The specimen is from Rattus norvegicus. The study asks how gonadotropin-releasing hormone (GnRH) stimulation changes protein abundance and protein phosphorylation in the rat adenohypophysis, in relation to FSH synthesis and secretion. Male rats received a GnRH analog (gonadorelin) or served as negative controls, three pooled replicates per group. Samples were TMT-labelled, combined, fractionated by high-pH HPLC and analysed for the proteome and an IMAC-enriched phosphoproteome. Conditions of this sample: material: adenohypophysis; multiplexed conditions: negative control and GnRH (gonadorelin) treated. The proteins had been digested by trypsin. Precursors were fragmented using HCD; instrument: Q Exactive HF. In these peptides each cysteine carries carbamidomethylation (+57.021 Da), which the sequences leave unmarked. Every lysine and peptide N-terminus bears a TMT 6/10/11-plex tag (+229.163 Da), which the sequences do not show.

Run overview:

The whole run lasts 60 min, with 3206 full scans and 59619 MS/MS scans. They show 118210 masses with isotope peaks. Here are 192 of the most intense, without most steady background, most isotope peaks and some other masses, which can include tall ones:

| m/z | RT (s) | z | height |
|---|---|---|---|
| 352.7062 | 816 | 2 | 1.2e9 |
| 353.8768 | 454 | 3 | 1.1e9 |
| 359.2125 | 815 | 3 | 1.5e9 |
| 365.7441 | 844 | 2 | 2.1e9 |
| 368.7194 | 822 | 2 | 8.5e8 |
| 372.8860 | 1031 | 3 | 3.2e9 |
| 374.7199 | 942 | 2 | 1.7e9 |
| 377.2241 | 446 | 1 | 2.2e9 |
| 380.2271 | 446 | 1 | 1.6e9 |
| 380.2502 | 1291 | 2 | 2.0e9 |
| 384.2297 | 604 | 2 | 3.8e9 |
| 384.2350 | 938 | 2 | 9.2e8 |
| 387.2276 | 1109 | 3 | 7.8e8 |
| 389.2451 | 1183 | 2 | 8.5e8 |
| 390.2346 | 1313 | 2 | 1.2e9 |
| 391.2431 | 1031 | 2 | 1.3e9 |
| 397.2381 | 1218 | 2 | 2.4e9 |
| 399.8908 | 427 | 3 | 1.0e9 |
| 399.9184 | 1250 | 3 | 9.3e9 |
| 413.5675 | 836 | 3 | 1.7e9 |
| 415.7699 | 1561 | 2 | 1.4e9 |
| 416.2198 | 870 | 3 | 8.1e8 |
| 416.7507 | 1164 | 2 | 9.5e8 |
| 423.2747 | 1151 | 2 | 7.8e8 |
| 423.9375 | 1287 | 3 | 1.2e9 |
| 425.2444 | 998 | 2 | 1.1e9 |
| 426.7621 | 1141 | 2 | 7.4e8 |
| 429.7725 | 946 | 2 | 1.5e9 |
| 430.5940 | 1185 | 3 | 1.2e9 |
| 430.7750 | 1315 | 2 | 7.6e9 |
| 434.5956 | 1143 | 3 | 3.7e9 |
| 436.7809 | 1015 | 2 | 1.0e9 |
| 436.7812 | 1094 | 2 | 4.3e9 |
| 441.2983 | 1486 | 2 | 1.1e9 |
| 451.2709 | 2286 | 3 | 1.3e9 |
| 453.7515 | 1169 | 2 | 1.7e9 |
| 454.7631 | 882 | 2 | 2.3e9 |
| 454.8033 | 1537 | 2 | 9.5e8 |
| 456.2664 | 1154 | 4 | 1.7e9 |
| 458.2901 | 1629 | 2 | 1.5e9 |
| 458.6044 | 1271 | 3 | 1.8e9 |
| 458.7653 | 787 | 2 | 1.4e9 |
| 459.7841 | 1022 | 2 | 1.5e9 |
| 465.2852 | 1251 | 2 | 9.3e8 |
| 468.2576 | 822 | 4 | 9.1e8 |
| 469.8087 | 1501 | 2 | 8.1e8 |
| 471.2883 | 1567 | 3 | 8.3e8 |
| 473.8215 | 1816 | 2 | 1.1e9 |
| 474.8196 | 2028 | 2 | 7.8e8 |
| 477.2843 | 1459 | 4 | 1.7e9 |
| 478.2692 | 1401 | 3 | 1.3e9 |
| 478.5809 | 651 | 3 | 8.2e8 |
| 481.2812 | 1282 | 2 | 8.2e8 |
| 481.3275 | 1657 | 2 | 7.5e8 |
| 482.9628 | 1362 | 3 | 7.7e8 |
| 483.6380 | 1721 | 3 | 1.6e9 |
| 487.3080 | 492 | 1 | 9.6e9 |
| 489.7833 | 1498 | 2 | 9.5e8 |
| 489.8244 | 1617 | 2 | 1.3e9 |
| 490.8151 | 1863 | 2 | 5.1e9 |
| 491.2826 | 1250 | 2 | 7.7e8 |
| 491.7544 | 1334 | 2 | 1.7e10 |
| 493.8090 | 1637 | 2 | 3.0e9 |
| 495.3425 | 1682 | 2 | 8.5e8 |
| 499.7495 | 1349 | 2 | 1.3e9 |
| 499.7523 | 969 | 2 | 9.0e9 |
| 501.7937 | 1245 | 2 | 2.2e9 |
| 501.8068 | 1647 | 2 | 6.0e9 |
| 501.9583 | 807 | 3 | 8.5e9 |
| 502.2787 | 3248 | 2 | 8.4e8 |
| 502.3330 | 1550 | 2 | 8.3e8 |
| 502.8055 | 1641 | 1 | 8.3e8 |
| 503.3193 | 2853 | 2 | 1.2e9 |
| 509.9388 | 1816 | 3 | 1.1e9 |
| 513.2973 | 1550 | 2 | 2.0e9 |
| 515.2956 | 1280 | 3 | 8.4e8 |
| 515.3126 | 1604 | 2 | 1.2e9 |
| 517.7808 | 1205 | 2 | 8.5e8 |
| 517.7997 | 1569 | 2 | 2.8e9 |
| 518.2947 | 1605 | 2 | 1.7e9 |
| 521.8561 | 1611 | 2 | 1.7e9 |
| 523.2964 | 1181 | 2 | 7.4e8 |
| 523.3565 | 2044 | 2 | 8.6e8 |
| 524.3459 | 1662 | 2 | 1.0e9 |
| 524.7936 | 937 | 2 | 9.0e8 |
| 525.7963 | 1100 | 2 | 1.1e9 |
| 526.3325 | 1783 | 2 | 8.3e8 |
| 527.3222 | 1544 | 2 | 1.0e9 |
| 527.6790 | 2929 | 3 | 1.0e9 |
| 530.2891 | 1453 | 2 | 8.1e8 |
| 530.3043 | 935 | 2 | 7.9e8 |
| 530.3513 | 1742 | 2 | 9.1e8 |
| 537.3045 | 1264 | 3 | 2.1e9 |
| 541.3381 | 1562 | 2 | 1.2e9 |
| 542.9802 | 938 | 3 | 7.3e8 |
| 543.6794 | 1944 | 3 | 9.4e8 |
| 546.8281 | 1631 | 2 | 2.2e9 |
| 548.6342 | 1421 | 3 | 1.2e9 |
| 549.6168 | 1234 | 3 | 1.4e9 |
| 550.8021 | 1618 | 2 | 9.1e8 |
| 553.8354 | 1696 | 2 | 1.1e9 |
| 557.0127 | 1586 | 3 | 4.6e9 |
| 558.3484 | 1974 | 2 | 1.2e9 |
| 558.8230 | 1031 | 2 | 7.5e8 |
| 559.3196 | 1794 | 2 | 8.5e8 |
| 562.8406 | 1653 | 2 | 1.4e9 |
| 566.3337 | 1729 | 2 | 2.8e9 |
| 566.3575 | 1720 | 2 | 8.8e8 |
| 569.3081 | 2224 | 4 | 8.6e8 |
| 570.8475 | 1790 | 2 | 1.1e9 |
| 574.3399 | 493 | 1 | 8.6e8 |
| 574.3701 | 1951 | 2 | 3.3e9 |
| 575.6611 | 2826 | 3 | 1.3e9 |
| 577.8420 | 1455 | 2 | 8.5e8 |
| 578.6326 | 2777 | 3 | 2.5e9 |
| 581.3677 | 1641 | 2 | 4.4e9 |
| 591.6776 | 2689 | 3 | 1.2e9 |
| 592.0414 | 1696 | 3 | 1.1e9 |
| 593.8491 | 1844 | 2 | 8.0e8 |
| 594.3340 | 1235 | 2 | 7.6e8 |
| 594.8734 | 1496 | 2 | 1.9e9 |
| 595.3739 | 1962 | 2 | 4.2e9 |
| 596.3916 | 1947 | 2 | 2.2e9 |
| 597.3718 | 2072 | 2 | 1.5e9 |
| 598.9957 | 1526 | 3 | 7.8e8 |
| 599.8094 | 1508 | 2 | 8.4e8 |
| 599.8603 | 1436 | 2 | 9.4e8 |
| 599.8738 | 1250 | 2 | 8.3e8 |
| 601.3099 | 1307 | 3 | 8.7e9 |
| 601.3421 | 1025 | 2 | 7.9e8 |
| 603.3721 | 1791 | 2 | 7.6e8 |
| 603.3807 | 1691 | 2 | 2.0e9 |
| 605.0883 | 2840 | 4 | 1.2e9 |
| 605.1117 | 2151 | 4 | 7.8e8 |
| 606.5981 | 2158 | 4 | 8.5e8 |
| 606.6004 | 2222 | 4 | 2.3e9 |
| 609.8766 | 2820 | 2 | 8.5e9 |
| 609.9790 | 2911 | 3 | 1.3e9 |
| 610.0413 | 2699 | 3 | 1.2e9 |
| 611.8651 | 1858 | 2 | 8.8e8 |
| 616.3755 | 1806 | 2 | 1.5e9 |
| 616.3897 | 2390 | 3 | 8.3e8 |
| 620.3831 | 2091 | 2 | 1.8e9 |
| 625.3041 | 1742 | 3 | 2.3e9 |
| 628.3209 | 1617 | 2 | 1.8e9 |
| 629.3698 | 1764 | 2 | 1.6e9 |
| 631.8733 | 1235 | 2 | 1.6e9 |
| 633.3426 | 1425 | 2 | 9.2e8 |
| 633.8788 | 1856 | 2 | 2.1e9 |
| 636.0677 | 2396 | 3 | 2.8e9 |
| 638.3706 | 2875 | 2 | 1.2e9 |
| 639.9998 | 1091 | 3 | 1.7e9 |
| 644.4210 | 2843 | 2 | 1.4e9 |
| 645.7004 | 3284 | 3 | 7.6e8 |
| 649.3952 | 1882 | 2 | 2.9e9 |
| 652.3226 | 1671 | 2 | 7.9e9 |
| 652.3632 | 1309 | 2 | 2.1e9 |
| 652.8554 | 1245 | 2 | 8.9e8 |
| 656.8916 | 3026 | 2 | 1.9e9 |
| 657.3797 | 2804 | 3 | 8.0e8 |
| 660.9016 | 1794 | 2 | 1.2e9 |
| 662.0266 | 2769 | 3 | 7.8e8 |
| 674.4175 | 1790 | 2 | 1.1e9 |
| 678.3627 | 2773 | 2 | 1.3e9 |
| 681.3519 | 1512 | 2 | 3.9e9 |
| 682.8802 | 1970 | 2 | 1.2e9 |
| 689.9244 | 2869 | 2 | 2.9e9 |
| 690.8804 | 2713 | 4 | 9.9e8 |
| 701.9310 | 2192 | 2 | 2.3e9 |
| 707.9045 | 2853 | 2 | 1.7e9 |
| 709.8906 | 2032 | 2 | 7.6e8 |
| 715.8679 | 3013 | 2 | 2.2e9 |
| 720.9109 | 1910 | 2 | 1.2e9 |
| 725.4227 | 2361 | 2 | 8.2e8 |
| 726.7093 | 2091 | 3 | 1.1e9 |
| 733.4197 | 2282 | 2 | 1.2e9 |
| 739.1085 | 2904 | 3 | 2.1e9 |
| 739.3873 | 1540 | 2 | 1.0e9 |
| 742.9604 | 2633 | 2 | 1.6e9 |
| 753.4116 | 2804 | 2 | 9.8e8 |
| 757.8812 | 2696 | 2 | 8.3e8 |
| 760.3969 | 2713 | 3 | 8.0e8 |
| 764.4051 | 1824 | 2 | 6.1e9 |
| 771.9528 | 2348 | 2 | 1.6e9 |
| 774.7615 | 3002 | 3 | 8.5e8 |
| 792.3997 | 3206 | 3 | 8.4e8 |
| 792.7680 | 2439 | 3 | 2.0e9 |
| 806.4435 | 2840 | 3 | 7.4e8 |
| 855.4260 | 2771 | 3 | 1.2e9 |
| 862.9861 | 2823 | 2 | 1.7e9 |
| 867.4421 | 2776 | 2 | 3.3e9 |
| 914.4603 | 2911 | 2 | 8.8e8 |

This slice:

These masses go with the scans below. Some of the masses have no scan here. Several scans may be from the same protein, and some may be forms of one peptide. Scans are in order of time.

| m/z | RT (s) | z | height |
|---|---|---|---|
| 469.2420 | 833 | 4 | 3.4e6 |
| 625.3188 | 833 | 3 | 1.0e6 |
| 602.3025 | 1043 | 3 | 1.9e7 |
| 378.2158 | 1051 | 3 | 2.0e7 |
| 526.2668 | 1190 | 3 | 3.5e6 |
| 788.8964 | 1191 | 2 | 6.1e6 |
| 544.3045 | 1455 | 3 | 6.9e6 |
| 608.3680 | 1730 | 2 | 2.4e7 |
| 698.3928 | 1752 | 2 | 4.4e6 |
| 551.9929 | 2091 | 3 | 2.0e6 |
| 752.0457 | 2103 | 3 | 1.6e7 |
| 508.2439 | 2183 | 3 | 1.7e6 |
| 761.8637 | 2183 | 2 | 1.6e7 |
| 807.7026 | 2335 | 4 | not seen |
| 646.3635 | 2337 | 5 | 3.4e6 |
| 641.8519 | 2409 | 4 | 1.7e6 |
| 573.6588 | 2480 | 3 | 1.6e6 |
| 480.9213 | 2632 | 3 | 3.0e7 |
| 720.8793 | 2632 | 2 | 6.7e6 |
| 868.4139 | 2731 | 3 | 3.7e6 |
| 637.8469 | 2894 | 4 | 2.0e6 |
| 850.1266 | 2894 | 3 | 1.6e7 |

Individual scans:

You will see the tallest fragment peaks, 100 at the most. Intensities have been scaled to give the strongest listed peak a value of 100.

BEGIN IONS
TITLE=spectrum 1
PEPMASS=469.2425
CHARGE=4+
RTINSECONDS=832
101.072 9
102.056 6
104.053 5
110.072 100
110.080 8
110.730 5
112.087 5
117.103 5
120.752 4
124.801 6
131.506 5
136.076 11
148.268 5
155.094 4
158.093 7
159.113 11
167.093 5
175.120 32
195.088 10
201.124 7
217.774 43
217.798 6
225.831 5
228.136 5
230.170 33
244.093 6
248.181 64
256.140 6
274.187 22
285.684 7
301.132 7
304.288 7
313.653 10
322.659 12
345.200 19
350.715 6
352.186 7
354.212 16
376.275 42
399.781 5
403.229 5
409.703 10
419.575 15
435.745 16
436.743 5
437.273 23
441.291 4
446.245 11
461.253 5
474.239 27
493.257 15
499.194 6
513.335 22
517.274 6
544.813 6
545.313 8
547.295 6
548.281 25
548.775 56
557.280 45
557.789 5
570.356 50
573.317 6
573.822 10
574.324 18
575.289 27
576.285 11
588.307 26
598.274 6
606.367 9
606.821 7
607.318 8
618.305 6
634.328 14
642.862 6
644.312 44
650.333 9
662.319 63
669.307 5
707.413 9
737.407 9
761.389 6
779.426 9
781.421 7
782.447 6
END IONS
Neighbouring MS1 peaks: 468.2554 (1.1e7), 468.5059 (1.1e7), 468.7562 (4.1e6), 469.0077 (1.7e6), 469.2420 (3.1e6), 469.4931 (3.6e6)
Proposed sequence: DETSVQDYHGHK, 99%
Marked peaks: imm. H (110.072), b4+ (662.319), y7-NH3++ (548.775), y3+ (570.356), y7++ (557.280), b4-H2O+ (644.312), y1+ (376.275), intact tag (230.170), b3+ (575.289), b2+ (474.239), y7-H2O++ (548.281), y2+ (513.335), b1+ (345.200), y5++ (435.745), y4++ (354.212), y6++ (493.257), a4+ (634.328), a2+ (446.245), imm. Y (136.076), internal-HG (195.088), y9++ (650.333), y4+ (707.413), imm. Q (101.072), y8++ isotope (607.318), y8++ (606.821), y3++ (285.684), internal-YH (301.132), imm. E (102.056), a3+ (547.295), b5+ (761.389), internal-QD (244.093), internal-VQ (228.136), internal-HG-CO (167.093)

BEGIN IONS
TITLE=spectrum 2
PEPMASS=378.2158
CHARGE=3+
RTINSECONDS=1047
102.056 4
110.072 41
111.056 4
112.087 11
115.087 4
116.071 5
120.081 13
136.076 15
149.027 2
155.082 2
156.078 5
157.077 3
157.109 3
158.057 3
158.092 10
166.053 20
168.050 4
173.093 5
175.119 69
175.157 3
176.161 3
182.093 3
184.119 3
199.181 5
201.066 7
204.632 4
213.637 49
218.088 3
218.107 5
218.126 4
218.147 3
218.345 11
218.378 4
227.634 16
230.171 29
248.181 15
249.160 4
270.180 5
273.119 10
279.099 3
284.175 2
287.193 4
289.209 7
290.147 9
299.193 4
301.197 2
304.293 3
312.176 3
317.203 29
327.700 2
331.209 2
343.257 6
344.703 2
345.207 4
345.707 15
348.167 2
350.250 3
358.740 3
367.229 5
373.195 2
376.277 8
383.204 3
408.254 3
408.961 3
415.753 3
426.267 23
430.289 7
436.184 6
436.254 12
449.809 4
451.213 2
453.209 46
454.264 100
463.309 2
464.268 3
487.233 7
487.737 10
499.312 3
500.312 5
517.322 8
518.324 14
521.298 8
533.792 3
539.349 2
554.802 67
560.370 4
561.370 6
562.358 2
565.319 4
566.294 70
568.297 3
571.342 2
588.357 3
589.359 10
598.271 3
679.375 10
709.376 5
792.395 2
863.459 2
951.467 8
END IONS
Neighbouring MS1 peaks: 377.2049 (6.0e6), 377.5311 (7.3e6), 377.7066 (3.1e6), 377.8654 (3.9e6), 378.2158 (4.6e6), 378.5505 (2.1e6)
Proposed sequence: SHILYDR, 99%
Marked peaks: b2+ (454.264), y4+ (566.294), y1+ (175.119), y3+ (453.209), imm. H (110.072), b1+ (317.203), intact tag (230.171), a2+ (426.267), b2++ (227.634), imm. Y (136.076), b2-H2O+ (436.254), imm. R-NH3 (112.087), y5+ (679.375), y2-NH3+ (273.119), y1-NH3+ (158.092), y2+ (290.147), a1+ (289.209), y3-NH3+ (436.184), internal-YD (279.099), y1-H2O+ (157.109), b3++ (284.175), a3+ (539.349)

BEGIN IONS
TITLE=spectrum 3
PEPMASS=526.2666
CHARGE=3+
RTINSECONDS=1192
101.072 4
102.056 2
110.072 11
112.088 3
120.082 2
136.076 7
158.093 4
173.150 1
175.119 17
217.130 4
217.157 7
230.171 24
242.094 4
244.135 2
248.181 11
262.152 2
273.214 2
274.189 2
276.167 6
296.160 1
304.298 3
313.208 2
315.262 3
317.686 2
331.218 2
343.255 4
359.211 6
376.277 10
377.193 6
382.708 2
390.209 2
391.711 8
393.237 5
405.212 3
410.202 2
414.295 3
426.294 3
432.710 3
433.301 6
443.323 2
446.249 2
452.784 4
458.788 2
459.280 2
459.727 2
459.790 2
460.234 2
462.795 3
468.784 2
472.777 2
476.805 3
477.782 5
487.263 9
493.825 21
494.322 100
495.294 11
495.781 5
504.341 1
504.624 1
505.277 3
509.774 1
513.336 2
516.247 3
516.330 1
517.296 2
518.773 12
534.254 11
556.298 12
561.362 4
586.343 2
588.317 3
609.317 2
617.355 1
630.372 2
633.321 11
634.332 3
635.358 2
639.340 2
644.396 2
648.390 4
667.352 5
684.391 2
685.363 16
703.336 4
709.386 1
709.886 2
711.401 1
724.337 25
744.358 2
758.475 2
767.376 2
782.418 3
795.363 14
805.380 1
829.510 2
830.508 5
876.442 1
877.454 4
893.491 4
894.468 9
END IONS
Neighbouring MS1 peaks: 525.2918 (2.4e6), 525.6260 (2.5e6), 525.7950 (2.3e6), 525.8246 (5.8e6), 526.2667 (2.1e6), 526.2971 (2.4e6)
Proposed sequence: ESYDAPPTPSGAR, 99%
Marked peaks: b4+ (724.337), intact tag (230.171), y1+ (175.119), y7+ (685.363), b5+ (795.363), y5+ (487.263), y8++ (391.711), imm. Y (136.076), b1+ (359.211), y7-H2O+ (667.352), y1-NH3+ (158.093), y8+ (782.418), imm. R-NH3 (112.088), y6+ (588.317), y5++ (244.135), a1+ (331.218), imm. E (102.056), b3+ (609.317), y8-H2O++ (382.708), b2+ (446.249), y4+ (390.209), a5+ (767.376), internal-PPT (296.160)

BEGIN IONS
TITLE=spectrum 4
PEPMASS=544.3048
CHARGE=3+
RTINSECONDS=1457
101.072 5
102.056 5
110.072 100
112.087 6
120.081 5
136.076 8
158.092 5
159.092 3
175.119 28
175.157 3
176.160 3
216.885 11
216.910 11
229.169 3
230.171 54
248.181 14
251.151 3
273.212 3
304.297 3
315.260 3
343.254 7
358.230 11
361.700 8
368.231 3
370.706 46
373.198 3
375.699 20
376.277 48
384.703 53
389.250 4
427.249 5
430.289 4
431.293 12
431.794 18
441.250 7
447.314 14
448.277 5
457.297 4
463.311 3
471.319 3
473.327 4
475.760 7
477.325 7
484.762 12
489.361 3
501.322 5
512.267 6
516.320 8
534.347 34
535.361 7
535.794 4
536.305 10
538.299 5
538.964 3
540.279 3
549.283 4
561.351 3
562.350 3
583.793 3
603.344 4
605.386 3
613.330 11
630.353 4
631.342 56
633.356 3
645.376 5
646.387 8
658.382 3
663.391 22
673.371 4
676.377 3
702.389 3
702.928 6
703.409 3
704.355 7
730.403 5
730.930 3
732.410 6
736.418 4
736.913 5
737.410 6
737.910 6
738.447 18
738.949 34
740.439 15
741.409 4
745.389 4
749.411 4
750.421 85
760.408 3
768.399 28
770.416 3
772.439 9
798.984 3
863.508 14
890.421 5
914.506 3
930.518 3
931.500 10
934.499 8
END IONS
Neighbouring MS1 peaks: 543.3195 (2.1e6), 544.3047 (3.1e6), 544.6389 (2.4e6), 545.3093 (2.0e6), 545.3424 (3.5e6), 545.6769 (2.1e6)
Proposed sequence: QWSHISESAK, 99%
Marked peaks: imm. H (110.072), y5+ (750.421), b3+ (631.342), intact tag (230.171), b4++ (384.703), y1+ (376.277), y3+ (534.347), b4+ (768.399), y4+ (663.391), b4-H2O++ (375.699), y2+ (447.314), y6+ (863.508), b6++ (484.762), b3-H2O+ (613.330), b1+ (358.230), b6-H2O++ (475.760), b5++ (441.250), y5-H2O+ (732.410), p-H2O+++ (538.299), y4-H2O+ (645.376), imm. E (102.056), imm. Q (101.072), y8-NH3++ (535.794), y2-NH3+ (430.289), a3+ (603.344), b7++ (549.283), b7-H2O++ (540.279), b8-H2O++ (583.793), internal-HI (251.151), imm. W (159.092)

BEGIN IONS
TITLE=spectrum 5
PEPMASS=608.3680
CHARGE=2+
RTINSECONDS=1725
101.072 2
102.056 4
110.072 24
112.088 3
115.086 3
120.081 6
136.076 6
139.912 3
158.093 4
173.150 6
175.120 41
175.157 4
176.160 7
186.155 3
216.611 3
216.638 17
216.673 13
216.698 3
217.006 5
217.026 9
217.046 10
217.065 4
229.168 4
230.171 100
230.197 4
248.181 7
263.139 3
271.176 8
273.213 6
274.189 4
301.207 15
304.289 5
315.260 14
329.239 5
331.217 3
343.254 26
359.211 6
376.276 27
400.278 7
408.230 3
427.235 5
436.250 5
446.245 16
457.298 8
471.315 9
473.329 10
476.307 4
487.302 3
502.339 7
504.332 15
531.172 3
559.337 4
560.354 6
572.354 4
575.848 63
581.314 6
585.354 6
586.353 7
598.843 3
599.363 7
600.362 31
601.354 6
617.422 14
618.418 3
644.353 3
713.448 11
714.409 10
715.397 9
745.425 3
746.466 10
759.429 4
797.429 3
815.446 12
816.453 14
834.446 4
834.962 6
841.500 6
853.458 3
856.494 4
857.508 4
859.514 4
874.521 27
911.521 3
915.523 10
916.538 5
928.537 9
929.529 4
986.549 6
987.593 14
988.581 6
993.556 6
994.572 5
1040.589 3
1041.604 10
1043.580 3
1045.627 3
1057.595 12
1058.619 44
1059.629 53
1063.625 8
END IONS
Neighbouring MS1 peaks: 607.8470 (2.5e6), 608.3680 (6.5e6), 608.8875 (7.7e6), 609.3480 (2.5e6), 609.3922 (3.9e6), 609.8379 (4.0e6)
Proposed sequence: AVGQETLLR, 99%
Marked peaks: intact tag (230.171), y1+ (175.120), b1+ (301.207), y7+ (816.453), b6+ (815.446), b8+ (1041.604), b5+ (714.409), y8+ (915.523), b7+ (928.537), b3+ (457.298), y2-NH3+ (271.176), p-H2O++ (599.363), b2+ (400.278), y4+ (502.339), b4+ (585.354), a1+ (273.213), imm. E (102.056), y1-NH3+ (158.093), y6+ (759.429), b7-NH3+ (911.521), b6-H2O+ (797.429), imm. R-NH3 (112.088), imm. Q (101.072)

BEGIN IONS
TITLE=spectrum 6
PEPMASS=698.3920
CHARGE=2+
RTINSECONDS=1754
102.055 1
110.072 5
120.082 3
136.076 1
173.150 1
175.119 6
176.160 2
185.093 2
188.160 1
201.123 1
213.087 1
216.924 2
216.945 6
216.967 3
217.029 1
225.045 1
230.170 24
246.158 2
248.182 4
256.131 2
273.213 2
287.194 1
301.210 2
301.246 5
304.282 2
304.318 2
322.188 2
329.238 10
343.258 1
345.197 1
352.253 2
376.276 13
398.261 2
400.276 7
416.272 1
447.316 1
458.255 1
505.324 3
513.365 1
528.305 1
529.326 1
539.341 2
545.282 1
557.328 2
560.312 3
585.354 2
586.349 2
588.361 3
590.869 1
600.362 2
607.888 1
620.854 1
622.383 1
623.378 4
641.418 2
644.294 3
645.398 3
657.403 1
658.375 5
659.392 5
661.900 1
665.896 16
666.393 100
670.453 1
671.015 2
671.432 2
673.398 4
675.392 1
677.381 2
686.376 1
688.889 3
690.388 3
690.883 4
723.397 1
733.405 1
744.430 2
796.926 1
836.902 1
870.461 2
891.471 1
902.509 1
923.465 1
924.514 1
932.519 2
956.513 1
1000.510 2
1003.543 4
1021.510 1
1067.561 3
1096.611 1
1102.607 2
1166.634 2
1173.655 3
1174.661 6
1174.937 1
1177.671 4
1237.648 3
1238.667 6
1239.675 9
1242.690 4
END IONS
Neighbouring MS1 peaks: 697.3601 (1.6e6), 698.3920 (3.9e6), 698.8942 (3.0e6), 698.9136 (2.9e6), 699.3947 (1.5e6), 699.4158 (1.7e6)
Proposed sequence: VACIAM[Oxidation]EK, 90%
Marked peaks: p-CH4SO++ (666.393), intact tag (230.170), y1+ (376.276), b1+ (329.238), b2+ (400.276), a1+ (301.246), b4+ (673.398), b3+ (560.312), y2+ (505.324), y7+ (1067.561), y3-CH4SO+ (588.361), a4+ (645.398), b5+ (744.430), y6-CH4SO+ (932.519), b7-CH4SO+ (956.513), y4+ (723.397), imm. E (102.055), b6+ (891.471)
Likely interfering peptide: NNVTPDMM[Oxidation]EEM[Oxidation]YK, charge 3, m/z 698.00; its peaks: y2+ (539.341), b3+ (557.328), b4+ (658.375), y3+ (686.376), b6+ (870.461)

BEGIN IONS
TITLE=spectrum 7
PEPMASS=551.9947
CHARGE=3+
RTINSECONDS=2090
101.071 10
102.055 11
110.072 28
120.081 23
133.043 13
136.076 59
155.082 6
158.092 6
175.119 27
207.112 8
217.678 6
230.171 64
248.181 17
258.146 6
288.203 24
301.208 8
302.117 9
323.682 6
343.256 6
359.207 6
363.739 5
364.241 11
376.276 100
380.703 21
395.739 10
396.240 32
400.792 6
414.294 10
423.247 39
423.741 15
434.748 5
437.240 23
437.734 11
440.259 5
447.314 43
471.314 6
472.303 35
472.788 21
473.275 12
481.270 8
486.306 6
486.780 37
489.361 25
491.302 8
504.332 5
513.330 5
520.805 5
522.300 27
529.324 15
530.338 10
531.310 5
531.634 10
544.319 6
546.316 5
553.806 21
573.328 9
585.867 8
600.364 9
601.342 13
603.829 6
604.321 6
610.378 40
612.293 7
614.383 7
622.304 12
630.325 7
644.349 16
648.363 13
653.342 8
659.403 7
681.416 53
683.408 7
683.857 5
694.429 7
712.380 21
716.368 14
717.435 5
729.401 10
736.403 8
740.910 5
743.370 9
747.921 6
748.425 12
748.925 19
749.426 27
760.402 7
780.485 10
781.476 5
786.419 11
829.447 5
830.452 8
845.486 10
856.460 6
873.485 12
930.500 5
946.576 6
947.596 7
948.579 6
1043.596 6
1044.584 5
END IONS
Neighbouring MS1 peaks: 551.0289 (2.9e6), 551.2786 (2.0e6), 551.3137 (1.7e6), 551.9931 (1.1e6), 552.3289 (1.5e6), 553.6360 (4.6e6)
Proposed sequence: RMENLVAYAK picked at isotope +1, 99%
Marked peaks: y1+ (376.276), intact tag (230.171), imm. Y (136.076), y4+ (681.416), y2+ (447.314), y3+ (610.378), b6++ (486.780), b7++ (522.300), b4++ (380.703), b5+ (873.485), imm. E (102.055), y5+ (780.485), a5+ (845.486), b4-NH3+ (743.370), b4+ (760.402), b7+ (1043.596), b3++ (323.682), b8++ (603.829), b5-NH3+ (856.460)

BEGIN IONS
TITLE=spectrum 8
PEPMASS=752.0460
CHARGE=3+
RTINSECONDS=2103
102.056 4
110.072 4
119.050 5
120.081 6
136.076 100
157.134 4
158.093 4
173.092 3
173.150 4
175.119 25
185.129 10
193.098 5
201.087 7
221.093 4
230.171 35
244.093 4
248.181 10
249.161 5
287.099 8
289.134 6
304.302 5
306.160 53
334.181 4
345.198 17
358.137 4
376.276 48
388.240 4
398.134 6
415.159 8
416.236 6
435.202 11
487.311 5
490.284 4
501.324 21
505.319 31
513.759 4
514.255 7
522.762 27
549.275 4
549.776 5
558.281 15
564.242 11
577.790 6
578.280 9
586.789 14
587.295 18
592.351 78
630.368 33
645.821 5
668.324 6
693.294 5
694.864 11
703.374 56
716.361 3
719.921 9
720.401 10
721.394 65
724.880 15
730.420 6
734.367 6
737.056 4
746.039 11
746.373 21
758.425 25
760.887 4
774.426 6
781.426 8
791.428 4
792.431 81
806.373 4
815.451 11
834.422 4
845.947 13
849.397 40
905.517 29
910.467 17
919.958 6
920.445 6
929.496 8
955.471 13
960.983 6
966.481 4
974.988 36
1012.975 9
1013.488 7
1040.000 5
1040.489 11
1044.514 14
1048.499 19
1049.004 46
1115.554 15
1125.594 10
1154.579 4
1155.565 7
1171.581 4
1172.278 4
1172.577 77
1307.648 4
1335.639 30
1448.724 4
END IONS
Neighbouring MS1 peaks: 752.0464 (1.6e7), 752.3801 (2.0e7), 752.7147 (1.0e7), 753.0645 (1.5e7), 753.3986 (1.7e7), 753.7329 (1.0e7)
Proposed sequence: DAGNFDQNKLEEEMR, 99%
Marked peaks: y9++ (703.374), y2+ (306.160), b6+ (849.397), b13++ (974.988), intact tag (230.171), y1+ (175.119), p-NH3+++ (746.373), b4+ (587.295), b1+ (345.198), b12++ (910.467), b9++ (724.880), y14++ (955.471), b11++ (845.947), y3+ (435.202), y9-NH3++ (694.864), p-H2O+++ (746.039), y4+ (564.242), b10++ (781.426), imm. F (120.081), y13++ (919.958), y2-NH3+ (289.134), b2+ (416.236), b5+ (734.367), y5+ (693.294), y6+ (806.373), imm. E (102.056), y1-NH3+ (158.093), a2+ (388.240), y10++ (760.887), y11++ (834.422), internal-DQN (358.137), b13-NH3++ (966.481), b5-H2O+ (716.361)

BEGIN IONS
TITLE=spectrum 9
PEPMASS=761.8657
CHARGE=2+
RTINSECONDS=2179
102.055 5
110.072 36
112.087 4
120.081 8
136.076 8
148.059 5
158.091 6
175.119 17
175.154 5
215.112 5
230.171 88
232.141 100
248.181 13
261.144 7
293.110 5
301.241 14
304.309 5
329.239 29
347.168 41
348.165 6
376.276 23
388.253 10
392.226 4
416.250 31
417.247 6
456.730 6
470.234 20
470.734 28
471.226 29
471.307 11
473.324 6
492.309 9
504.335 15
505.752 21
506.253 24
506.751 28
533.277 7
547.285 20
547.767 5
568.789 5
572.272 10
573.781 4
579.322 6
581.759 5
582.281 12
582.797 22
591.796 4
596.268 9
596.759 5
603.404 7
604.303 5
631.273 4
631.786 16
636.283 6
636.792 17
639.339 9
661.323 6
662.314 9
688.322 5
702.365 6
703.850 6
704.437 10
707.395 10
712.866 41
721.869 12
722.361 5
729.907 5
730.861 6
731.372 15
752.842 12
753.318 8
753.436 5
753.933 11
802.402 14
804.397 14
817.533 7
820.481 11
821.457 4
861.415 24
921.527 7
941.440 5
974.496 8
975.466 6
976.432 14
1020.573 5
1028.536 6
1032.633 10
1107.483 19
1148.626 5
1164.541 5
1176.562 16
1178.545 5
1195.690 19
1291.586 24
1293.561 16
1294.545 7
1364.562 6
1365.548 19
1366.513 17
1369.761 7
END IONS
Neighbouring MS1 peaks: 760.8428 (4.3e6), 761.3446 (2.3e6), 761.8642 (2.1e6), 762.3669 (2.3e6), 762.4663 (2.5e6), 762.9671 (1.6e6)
Proposed sequence: WMGGAELSDDGR, 99%
Marked peaks: y2+ (232.141), intact tag (230.171), y3+ (347.168), b1+ (416.250), b10+ (1291.586), b6+ (861.415), b2+ (547.285), y11+ (1107.483), y1+ (175.119), b9+ (1176.562), y10+ (976.432), a1+ (388.253), y6+ (662.314), b7+ (974.496), y1-NH3+ (158.091), imm. E (102.055), y2-NH3+ (215.112), imm. R-NH3 (112.087)
Likely interfering peptide: VYSQLTVQK, charge 2, m/z 762.47; its peaks: y1+ (376.276), y2+ (504.335), y3+ (603.404), b4+ (707.395), y5+ (817.533), b5+ (820.481), b6+ (921.527), y7+ (1032.633), y8+ (1195.690)

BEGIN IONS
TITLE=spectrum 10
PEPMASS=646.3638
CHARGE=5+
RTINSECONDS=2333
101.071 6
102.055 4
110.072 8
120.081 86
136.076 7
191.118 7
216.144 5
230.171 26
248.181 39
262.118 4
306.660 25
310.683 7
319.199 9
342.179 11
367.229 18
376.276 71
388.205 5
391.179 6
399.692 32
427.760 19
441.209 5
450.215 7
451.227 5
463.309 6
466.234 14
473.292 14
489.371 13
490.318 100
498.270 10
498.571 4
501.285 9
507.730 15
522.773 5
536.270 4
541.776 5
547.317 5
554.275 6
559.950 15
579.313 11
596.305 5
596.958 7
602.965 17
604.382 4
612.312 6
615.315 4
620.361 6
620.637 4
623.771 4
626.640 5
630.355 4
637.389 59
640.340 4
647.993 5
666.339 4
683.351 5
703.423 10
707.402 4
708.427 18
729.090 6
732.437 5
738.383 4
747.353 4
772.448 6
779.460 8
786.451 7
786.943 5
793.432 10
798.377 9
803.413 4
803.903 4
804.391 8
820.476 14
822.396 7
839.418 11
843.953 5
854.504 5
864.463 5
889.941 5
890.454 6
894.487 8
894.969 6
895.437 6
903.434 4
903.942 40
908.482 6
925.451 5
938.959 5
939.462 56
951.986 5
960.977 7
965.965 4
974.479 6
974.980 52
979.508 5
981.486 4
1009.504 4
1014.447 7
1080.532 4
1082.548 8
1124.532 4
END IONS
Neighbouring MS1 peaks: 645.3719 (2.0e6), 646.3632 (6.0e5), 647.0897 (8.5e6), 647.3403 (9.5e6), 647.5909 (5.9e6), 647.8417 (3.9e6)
Proposed sequence: HPDSHQLFIGNLPHEVDKSELK, 99%
Marked peaks: imm. F (120.081), y1+ (376.276), intact tag (230.171), b1+ (367.229), y10++ (820.476), b6++ (466.234), b3+ (579.313), y8++ (703.423), imm. H (110.072), imm. Q (101.071), b7++ (522.773), b8++ (596.305), y10+++ (547.317), b11++ (738.383), imm. E (102.055), b5+ (803.413), b4+ (666.339)

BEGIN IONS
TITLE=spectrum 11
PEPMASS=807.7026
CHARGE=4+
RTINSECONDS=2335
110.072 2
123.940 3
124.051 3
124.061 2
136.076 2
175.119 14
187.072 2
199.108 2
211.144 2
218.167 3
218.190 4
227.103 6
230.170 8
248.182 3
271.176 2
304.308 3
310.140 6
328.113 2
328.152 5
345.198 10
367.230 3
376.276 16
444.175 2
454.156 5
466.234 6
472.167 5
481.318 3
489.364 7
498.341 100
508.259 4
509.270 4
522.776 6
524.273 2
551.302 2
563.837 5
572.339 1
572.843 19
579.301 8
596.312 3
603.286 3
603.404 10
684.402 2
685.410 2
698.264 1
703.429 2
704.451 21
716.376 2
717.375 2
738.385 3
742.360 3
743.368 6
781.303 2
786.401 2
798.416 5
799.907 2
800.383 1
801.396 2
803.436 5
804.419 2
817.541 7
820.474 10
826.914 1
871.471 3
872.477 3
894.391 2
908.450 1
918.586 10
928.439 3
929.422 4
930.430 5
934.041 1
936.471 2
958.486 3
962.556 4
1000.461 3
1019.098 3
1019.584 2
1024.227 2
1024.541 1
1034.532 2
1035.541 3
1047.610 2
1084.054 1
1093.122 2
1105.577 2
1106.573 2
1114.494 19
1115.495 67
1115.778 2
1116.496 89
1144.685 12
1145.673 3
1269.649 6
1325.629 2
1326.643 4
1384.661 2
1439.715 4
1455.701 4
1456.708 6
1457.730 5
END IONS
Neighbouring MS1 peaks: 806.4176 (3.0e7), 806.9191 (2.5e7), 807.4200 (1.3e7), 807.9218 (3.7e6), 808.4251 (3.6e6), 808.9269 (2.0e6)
The same neutral mass as scan 10, at another charge and at about the same time. The peaks in common include that scan's b3+, b6++, b7++, b8++, b11++, y1+, y8++ and y10++.
Proposed sequence: HPDSHQLFIGNLPHEVDKSELK, 90%
Marked peaks: y1+ (376.276), y10++ (820.474), intact tag (230.170), b3+ (579.301), y2+ (489.364), b7++ (522.776), b6++ (466.234), p-NH3++++ (803.436), b11-H2O+ (1457.730), y13++ (962.556), b8++ (596.312), b11++ (738.385), y14++ (1019.098), b1+ (367.230), imm. H (110.072), y8++ (703.429), b12-NH3++ (786.401), y12++ (934.041)
Likely interfering peptide: DYAYGEADPLIR, charge 2, m/z 806.42; its peaks: y1+ (175.119), y4+ (498.341), b2+ (508.259), y6+ (684.402), b4+ (742.360), b8+ (1114.494)

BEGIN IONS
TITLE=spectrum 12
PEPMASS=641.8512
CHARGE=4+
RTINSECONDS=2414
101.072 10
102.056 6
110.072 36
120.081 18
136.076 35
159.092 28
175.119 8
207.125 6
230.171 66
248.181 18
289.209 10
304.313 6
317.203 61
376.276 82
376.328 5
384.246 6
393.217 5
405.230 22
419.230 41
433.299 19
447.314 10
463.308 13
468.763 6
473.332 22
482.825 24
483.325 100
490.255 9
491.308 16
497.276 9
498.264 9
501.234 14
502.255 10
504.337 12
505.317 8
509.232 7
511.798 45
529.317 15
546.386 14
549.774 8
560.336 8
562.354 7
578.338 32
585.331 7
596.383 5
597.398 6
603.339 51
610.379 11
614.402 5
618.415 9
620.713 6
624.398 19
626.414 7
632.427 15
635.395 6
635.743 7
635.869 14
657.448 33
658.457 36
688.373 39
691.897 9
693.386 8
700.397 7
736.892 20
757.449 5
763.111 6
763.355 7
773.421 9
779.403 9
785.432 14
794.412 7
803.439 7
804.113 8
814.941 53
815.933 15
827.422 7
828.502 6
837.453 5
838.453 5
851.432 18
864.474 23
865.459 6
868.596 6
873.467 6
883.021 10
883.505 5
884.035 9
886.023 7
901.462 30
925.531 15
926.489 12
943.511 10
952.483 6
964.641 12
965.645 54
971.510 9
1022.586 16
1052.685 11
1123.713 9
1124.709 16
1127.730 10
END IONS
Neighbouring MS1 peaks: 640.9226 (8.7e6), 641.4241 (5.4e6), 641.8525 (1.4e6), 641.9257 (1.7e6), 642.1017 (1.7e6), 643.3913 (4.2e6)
Proposed sequence: EMLPHVGVSDFCETKK, 99%
Marked peaks: y1+ (376.276), intact tag (230.171), y10++ (814.941), b3+ (603.339), b5++ (419.230), imm. H (110.072), y11++ (864.474), y8++ (736.892), imm. F (120.081), y6++ (635.869), b2+ (490.255), b7++ (497.276), y7++ (693.386), b4+ (700.397), b3-H2O+ (585.331), b6++ (468.763), imm. E (102.056), b5+ isotope (838.453), b5+ (837.453)
Likely interfering peptide: TLEDPWTGSESDK, charge 3, m/z 641.66; its peaks: y2+ (491.308), y3+ (578.338), b4+ (688.373), b5+ (785.432), y5+ (794.412), y6+ (851.432), y7+ (952.483), b6+ (971.510)

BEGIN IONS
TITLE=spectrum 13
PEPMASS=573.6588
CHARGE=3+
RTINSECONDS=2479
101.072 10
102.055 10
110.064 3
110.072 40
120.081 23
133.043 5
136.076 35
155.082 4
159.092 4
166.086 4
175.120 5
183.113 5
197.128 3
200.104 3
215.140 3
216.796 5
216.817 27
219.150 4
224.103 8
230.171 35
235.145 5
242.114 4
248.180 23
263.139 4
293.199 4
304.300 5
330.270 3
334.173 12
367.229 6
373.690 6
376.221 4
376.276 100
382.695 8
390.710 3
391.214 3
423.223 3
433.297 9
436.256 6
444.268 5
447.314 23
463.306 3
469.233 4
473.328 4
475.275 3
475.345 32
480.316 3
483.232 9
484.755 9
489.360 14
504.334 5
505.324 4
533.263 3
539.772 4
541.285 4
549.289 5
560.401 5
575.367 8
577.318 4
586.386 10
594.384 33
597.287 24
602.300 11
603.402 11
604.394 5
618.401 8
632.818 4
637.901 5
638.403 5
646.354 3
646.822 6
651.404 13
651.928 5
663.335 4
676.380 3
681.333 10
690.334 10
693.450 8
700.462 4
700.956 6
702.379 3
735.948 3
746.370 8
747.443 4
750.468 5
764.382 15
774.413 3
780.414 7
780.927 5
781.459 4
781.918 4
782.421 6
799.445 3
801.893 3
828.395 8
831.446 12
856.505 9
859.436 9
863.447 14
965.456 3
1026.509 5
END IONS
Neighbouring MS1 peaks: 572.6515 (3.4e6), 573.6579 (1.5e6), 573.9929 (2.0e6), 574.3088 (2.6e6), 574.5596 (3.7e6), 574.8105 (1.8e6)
Proposed sequence: M[Oxidation]ATNTVYVFAK, 99%
Marked peaks: y1+ (376.276), intact tag (230.171), imm. Y (136.076), y3+ (594.384), y2+ (447.314), imm. F (120.081), b5+ (764.382), b6+ (863.447), y5+ (856.505), y4+ (693.450), b5-H2O+ (746.370), b7+ (1026.509), b3+ (549.289), b4+ (663.335), y8-NH3++ (577.318)

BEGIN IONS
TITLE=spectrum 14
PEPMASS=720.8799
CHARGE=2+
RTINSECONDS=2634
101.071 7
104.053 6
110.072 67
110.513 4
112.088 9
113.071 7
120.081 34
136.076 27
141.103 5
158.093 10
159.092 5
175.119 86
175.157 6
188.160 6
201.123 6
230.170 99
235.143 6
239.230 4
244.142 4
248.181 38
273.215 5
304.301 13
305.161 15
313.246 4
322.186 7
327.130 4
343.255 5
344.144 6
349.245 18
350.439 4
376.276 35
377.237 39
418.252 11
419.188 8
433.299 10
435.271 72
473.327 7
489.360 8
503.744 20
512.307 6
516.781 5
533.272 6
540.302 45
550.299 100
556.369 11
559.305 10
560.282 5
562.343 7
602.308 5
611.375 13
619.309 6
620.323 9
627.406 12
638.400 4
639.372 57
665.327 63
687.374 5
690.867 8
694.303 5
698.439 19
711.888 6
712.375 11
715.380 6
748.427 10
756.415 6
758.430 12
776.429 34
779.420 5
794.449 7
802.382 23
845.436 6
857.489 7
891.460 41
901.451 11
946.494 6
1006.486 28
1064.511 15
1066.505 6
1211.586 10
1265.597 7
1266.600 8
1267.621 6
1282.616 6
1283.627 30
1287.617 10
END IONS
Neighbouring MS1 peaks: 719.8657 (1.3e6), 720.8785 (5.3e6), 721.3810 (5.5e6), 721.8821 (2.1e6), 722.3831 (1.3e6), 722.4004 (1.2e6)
Proposed sequence: FYVHN[Deamidated]DIFR, 99%
Marked peaks: y4+ (550.299), intact tag (230.170), y1+ (175.119), y3+ (435.271), imm. H (110.072), y5+ (665.327), b3+ (639.372), b2+ (540.302), b5+ (891.460), b1+ (377.237), imm. F (120.081), b4+ (776.429), b6+ (1006.486), imm. Y (136.076), y6+ (802.382), b6++ (503.744), a1+ (349.245), y2-NH3+ (305.161), y8+ (1064.511), a3+ (611.375), b4-H2O+ (758.430), y3-NH3+ (418.252), p-NH3++ (712.375), y7+ (901.451), y1-NH3+ (158.093), imm. R-NH3 (112.088), y2+ (322.186), a2+ (512.307), y4-NH3+ (533.272), internal-N[Deamidated]DI (344.144), b7++ (560.282)

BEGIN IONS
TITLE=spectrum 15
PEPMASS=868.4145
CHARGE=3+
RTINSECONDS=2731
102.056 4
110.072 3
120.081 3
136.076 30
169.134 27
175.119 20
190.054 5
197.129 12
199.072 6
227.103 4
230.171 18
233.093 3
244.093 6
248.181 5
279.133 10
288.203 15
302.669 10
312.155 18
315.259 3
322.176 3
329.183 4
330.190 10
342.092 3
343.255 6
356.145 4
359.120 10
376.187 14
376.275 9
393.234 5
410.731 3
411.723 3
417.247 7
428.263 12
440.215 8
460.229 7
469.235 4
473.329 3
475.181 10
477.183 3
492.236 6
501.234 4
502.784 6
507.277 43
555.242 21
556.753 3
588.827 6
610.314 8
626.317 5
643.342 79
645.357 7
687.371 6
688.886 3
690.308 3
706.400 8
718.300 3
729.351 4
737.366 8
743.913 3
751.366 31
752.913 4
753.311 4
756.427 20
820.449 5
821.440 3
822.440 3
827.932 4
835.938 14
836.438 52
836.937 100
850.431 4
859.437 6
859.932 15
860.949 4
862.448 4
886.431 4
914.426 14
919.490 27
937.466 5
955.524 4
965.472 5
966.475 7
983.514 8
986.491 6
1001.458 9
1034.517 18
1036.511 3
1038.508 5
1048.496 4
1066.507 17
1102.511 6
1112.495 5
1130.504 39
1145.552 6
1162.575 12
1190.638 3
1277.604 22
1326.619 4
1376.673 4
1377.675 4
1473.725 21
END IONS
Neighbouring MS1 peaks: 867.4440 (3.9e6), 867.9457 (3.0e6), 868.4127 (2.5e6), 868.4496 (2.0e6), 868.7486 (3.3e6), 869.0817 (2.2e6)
Proposed sequence: YNPM[Oxidation]YSEPVDQDYLPEELR, 99%
Marked peaks: y5+ (643.342), b2+ (507.277), b7+ (1130.504), b4+ (751.366), imm. Y (136.076), y7+ (919.490), internal-PV-CO (169.134), y10+ (1277.604), internal-PVDQD (555.242), y12+ (1473.725), y6+ (756.427), y1+ (175.119), internal-PVD (312.155), y8+ (1034.517), intact tag (230.171), b7-CH4SO+ (1066.507), y2+ (288.203), b5+ (914.426), y9+ (1162.575), internal-PV (197.129), internal-DQD (359.120), b6+ (1001.458), y12++ (737.366), internal-PVDQ (440.215), y3+ (417.247), b4-CH4SO+ (687.371), internal-DQ (244.093), y9-NH3+ (1145.552), a7+ (1102.511), y5-NH3+ (626.317), b6-CH4SO+ (937.466), b1+ (393.234), b7-H2O+ (1112.495), b9+ (1326.619), y11+ isotope (1377.675), b5-CH4SO+ (850.431), y11+ (1376.673), a5+ (886.431), imm. E (102.056), internal-PEE (356.145), internal-EP (227.103), y5++ (322.176), internal-PVDQDY (718.300)

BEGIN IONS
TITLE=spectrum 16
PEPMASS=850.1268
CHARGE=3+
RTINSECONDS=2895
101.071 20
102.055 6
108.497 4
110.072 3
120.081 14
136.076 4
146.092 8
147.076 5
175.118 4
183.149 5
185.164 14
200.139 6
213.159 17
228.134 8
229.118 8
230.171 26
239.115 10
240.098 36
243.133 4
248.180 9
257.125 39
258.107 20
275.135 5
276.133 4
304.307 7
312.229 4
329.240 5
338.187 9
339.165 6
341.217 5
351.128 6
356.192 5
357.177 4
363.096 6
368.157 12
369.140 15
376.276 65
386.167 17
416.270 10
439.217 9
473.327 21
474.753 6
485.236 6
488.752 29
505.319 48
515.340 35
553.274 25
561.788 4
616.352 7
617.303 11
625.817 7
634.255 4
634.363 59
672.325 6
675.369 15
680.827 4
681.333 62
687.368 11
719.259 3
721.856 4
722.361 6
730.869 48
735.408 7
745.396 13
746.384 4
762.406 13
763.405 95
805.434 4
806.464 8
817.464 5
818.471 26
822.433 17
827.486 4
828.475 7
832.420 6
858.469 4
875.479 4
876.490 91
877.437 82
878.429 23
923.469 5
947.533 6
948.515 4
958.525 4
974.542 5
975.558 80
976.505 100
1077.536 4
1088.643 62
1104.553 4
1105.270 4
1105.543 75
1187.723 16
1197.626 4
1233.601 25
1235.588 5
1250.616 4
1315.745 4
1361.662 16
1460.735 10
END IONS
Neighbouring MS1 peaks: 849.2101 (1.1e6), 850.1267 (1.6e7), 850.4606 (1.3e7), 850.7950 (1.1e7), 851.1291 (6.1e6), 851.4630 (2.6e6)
Proposed sequence: SVVCSDVEQQVIVIEEEK, 98%
Marked peaks: b7+ (976.505), y4+ (763.405), y5+ (876.490), b6+ (877.437), y6+ (975.558), b8+ (1105.543), y1+ (376.276), y7+ (1088.643), y3+ (634.363), y2+ (505.319), internal-QQ (257.125), b3+ (515.340), intact tag (230.171), b9+ (1233.601), imm. Q (101.071), internal-VI (213.159), internal-EQQ (386.167), y8+ (1187.723), b10+ (1361.662), b4+ (675.369), internal-VI-CO (185.164), b5+ (762.406), y4-H2O+ (745.396), internal-EQQ-H2O (368.157), b2+ (416.270), b11+ (1460.735), internal-VE (229.118), internal-QV (228.134), y3-H2O+ (616.352), imm. E (102.055), internal-QV-CO (200.139), internal-VEQQ (485.236), internal-VEQ-H2O (339.165), internal-CSD (363.096), internal-QQV (356.192), internal-QVI (341.217), internal-VEQ (357.177), internal-VIV (312.229), y6-NH3+ (958.525), y4-NH3+ (746.384), internal-IE (243.133)

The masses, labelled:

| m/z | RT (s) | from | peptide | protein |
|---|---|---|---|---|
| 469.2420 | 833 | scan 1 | DETSVQDYHGHK | Prep |
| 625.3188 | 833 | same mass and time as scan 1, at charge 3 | DETSVQDYHGHK | Prep |
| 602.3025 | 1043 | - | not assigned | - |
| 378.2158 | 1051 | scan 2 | SHILYDR | Wrnip1 |
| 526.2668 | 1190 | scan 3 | ESYDAPPTPSGAR | Wrnip1 |
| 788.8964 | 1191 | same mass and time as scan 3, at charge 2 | ESYDAPPTPSGAR | Wrnip1 |
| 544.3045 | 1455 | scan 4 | QWSHISESAK | Cask |
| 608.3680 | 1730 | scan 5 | AVGQETLLR | Wrnip1 |
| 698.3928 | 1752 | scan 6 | VACIAM[Oxidation]EK | Cask |
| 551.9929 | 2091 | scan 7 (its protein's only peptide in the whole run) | RMENLVAYAK picked at isotope +1 | Crebbp (rests on one peptide) |
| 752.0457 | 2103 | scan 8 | DAGNFDQNKLEEEMR | Ddx46 |
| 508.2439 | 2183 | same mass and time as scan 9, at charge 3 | WMGGAELSDDGR | Prep |
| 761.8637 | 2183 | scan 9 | WMGGAELSDDGR | Prep |
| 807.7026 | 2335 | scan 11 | HPDSHQLFIGNLPHEVDKSELK | G3bp1 |
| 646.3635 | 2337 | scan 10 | HPDSHQLFIGNLPHEVDKSELK | G3bp1 |
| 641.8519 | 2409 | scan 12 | EMLPHVGVSDFCETKK | Polr2b |
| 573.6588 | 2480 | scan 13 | M[Oxidation]ATNTVYVFAK | Polr2b |
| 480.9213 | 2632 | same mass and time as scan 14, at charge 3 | FYVHN[Deamidated]DIFR | G3bp1 |
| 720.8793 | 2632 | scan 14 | FYVHN[Deamidated]DIFR | G3bp1 |
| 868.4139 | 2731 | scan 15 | YNPM[Oxidation]YSEPVDQDYLPEELR | Wrnip1 |
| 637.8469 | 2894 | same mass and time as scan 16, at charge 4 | SVVCSDVEQQVIVIEEEK | Ddx46 |
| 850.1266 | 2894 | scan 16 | SVVCSDVEQQVIVIEEEK | Ddx46 |

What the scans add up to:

- Scans 1 and 9: 2 peptides of Prolyl endopeptidase (Prep, O70196). These scans cover residues 12-23 and 234-245 of its 710 residues.
- Scans 2, 3, 5 and 15: 4 peptides of ATPase WRNIP1 (Wrnip1, Q8CG07). These scans cover residues 109-121, 240-248, 483-489 and 632-650 of its 660 residues.
- Scans 4 and 6: 2 peptides of Peripheral plasma membrane protein CASK (Cask, Q62915). These scans cover residues 241-250 and 670-677 of its 909 residues.
- Scans 8 and 16: 2 peptides of Probable ATP-dependent RNA helicase DDX46 (Ddx46, Q62780). These scans cover residues 147-161 and 587-604 of its 1032 residues.
- Scans 10, 11 and 14: 2 peptides of Ras GTPase-activating protein-binding protein 1 (G3bp1, D3ZYS7). These scans cover residues 124-132 and 334-355 of its 465 residues.
- Scans 12 and 13: 2 peptides of DNA-directed RNA polymerase subunit beta (Polr2b, A6JCV0). These scans cover residues 200-210 and 346-361 of its 1174 residues.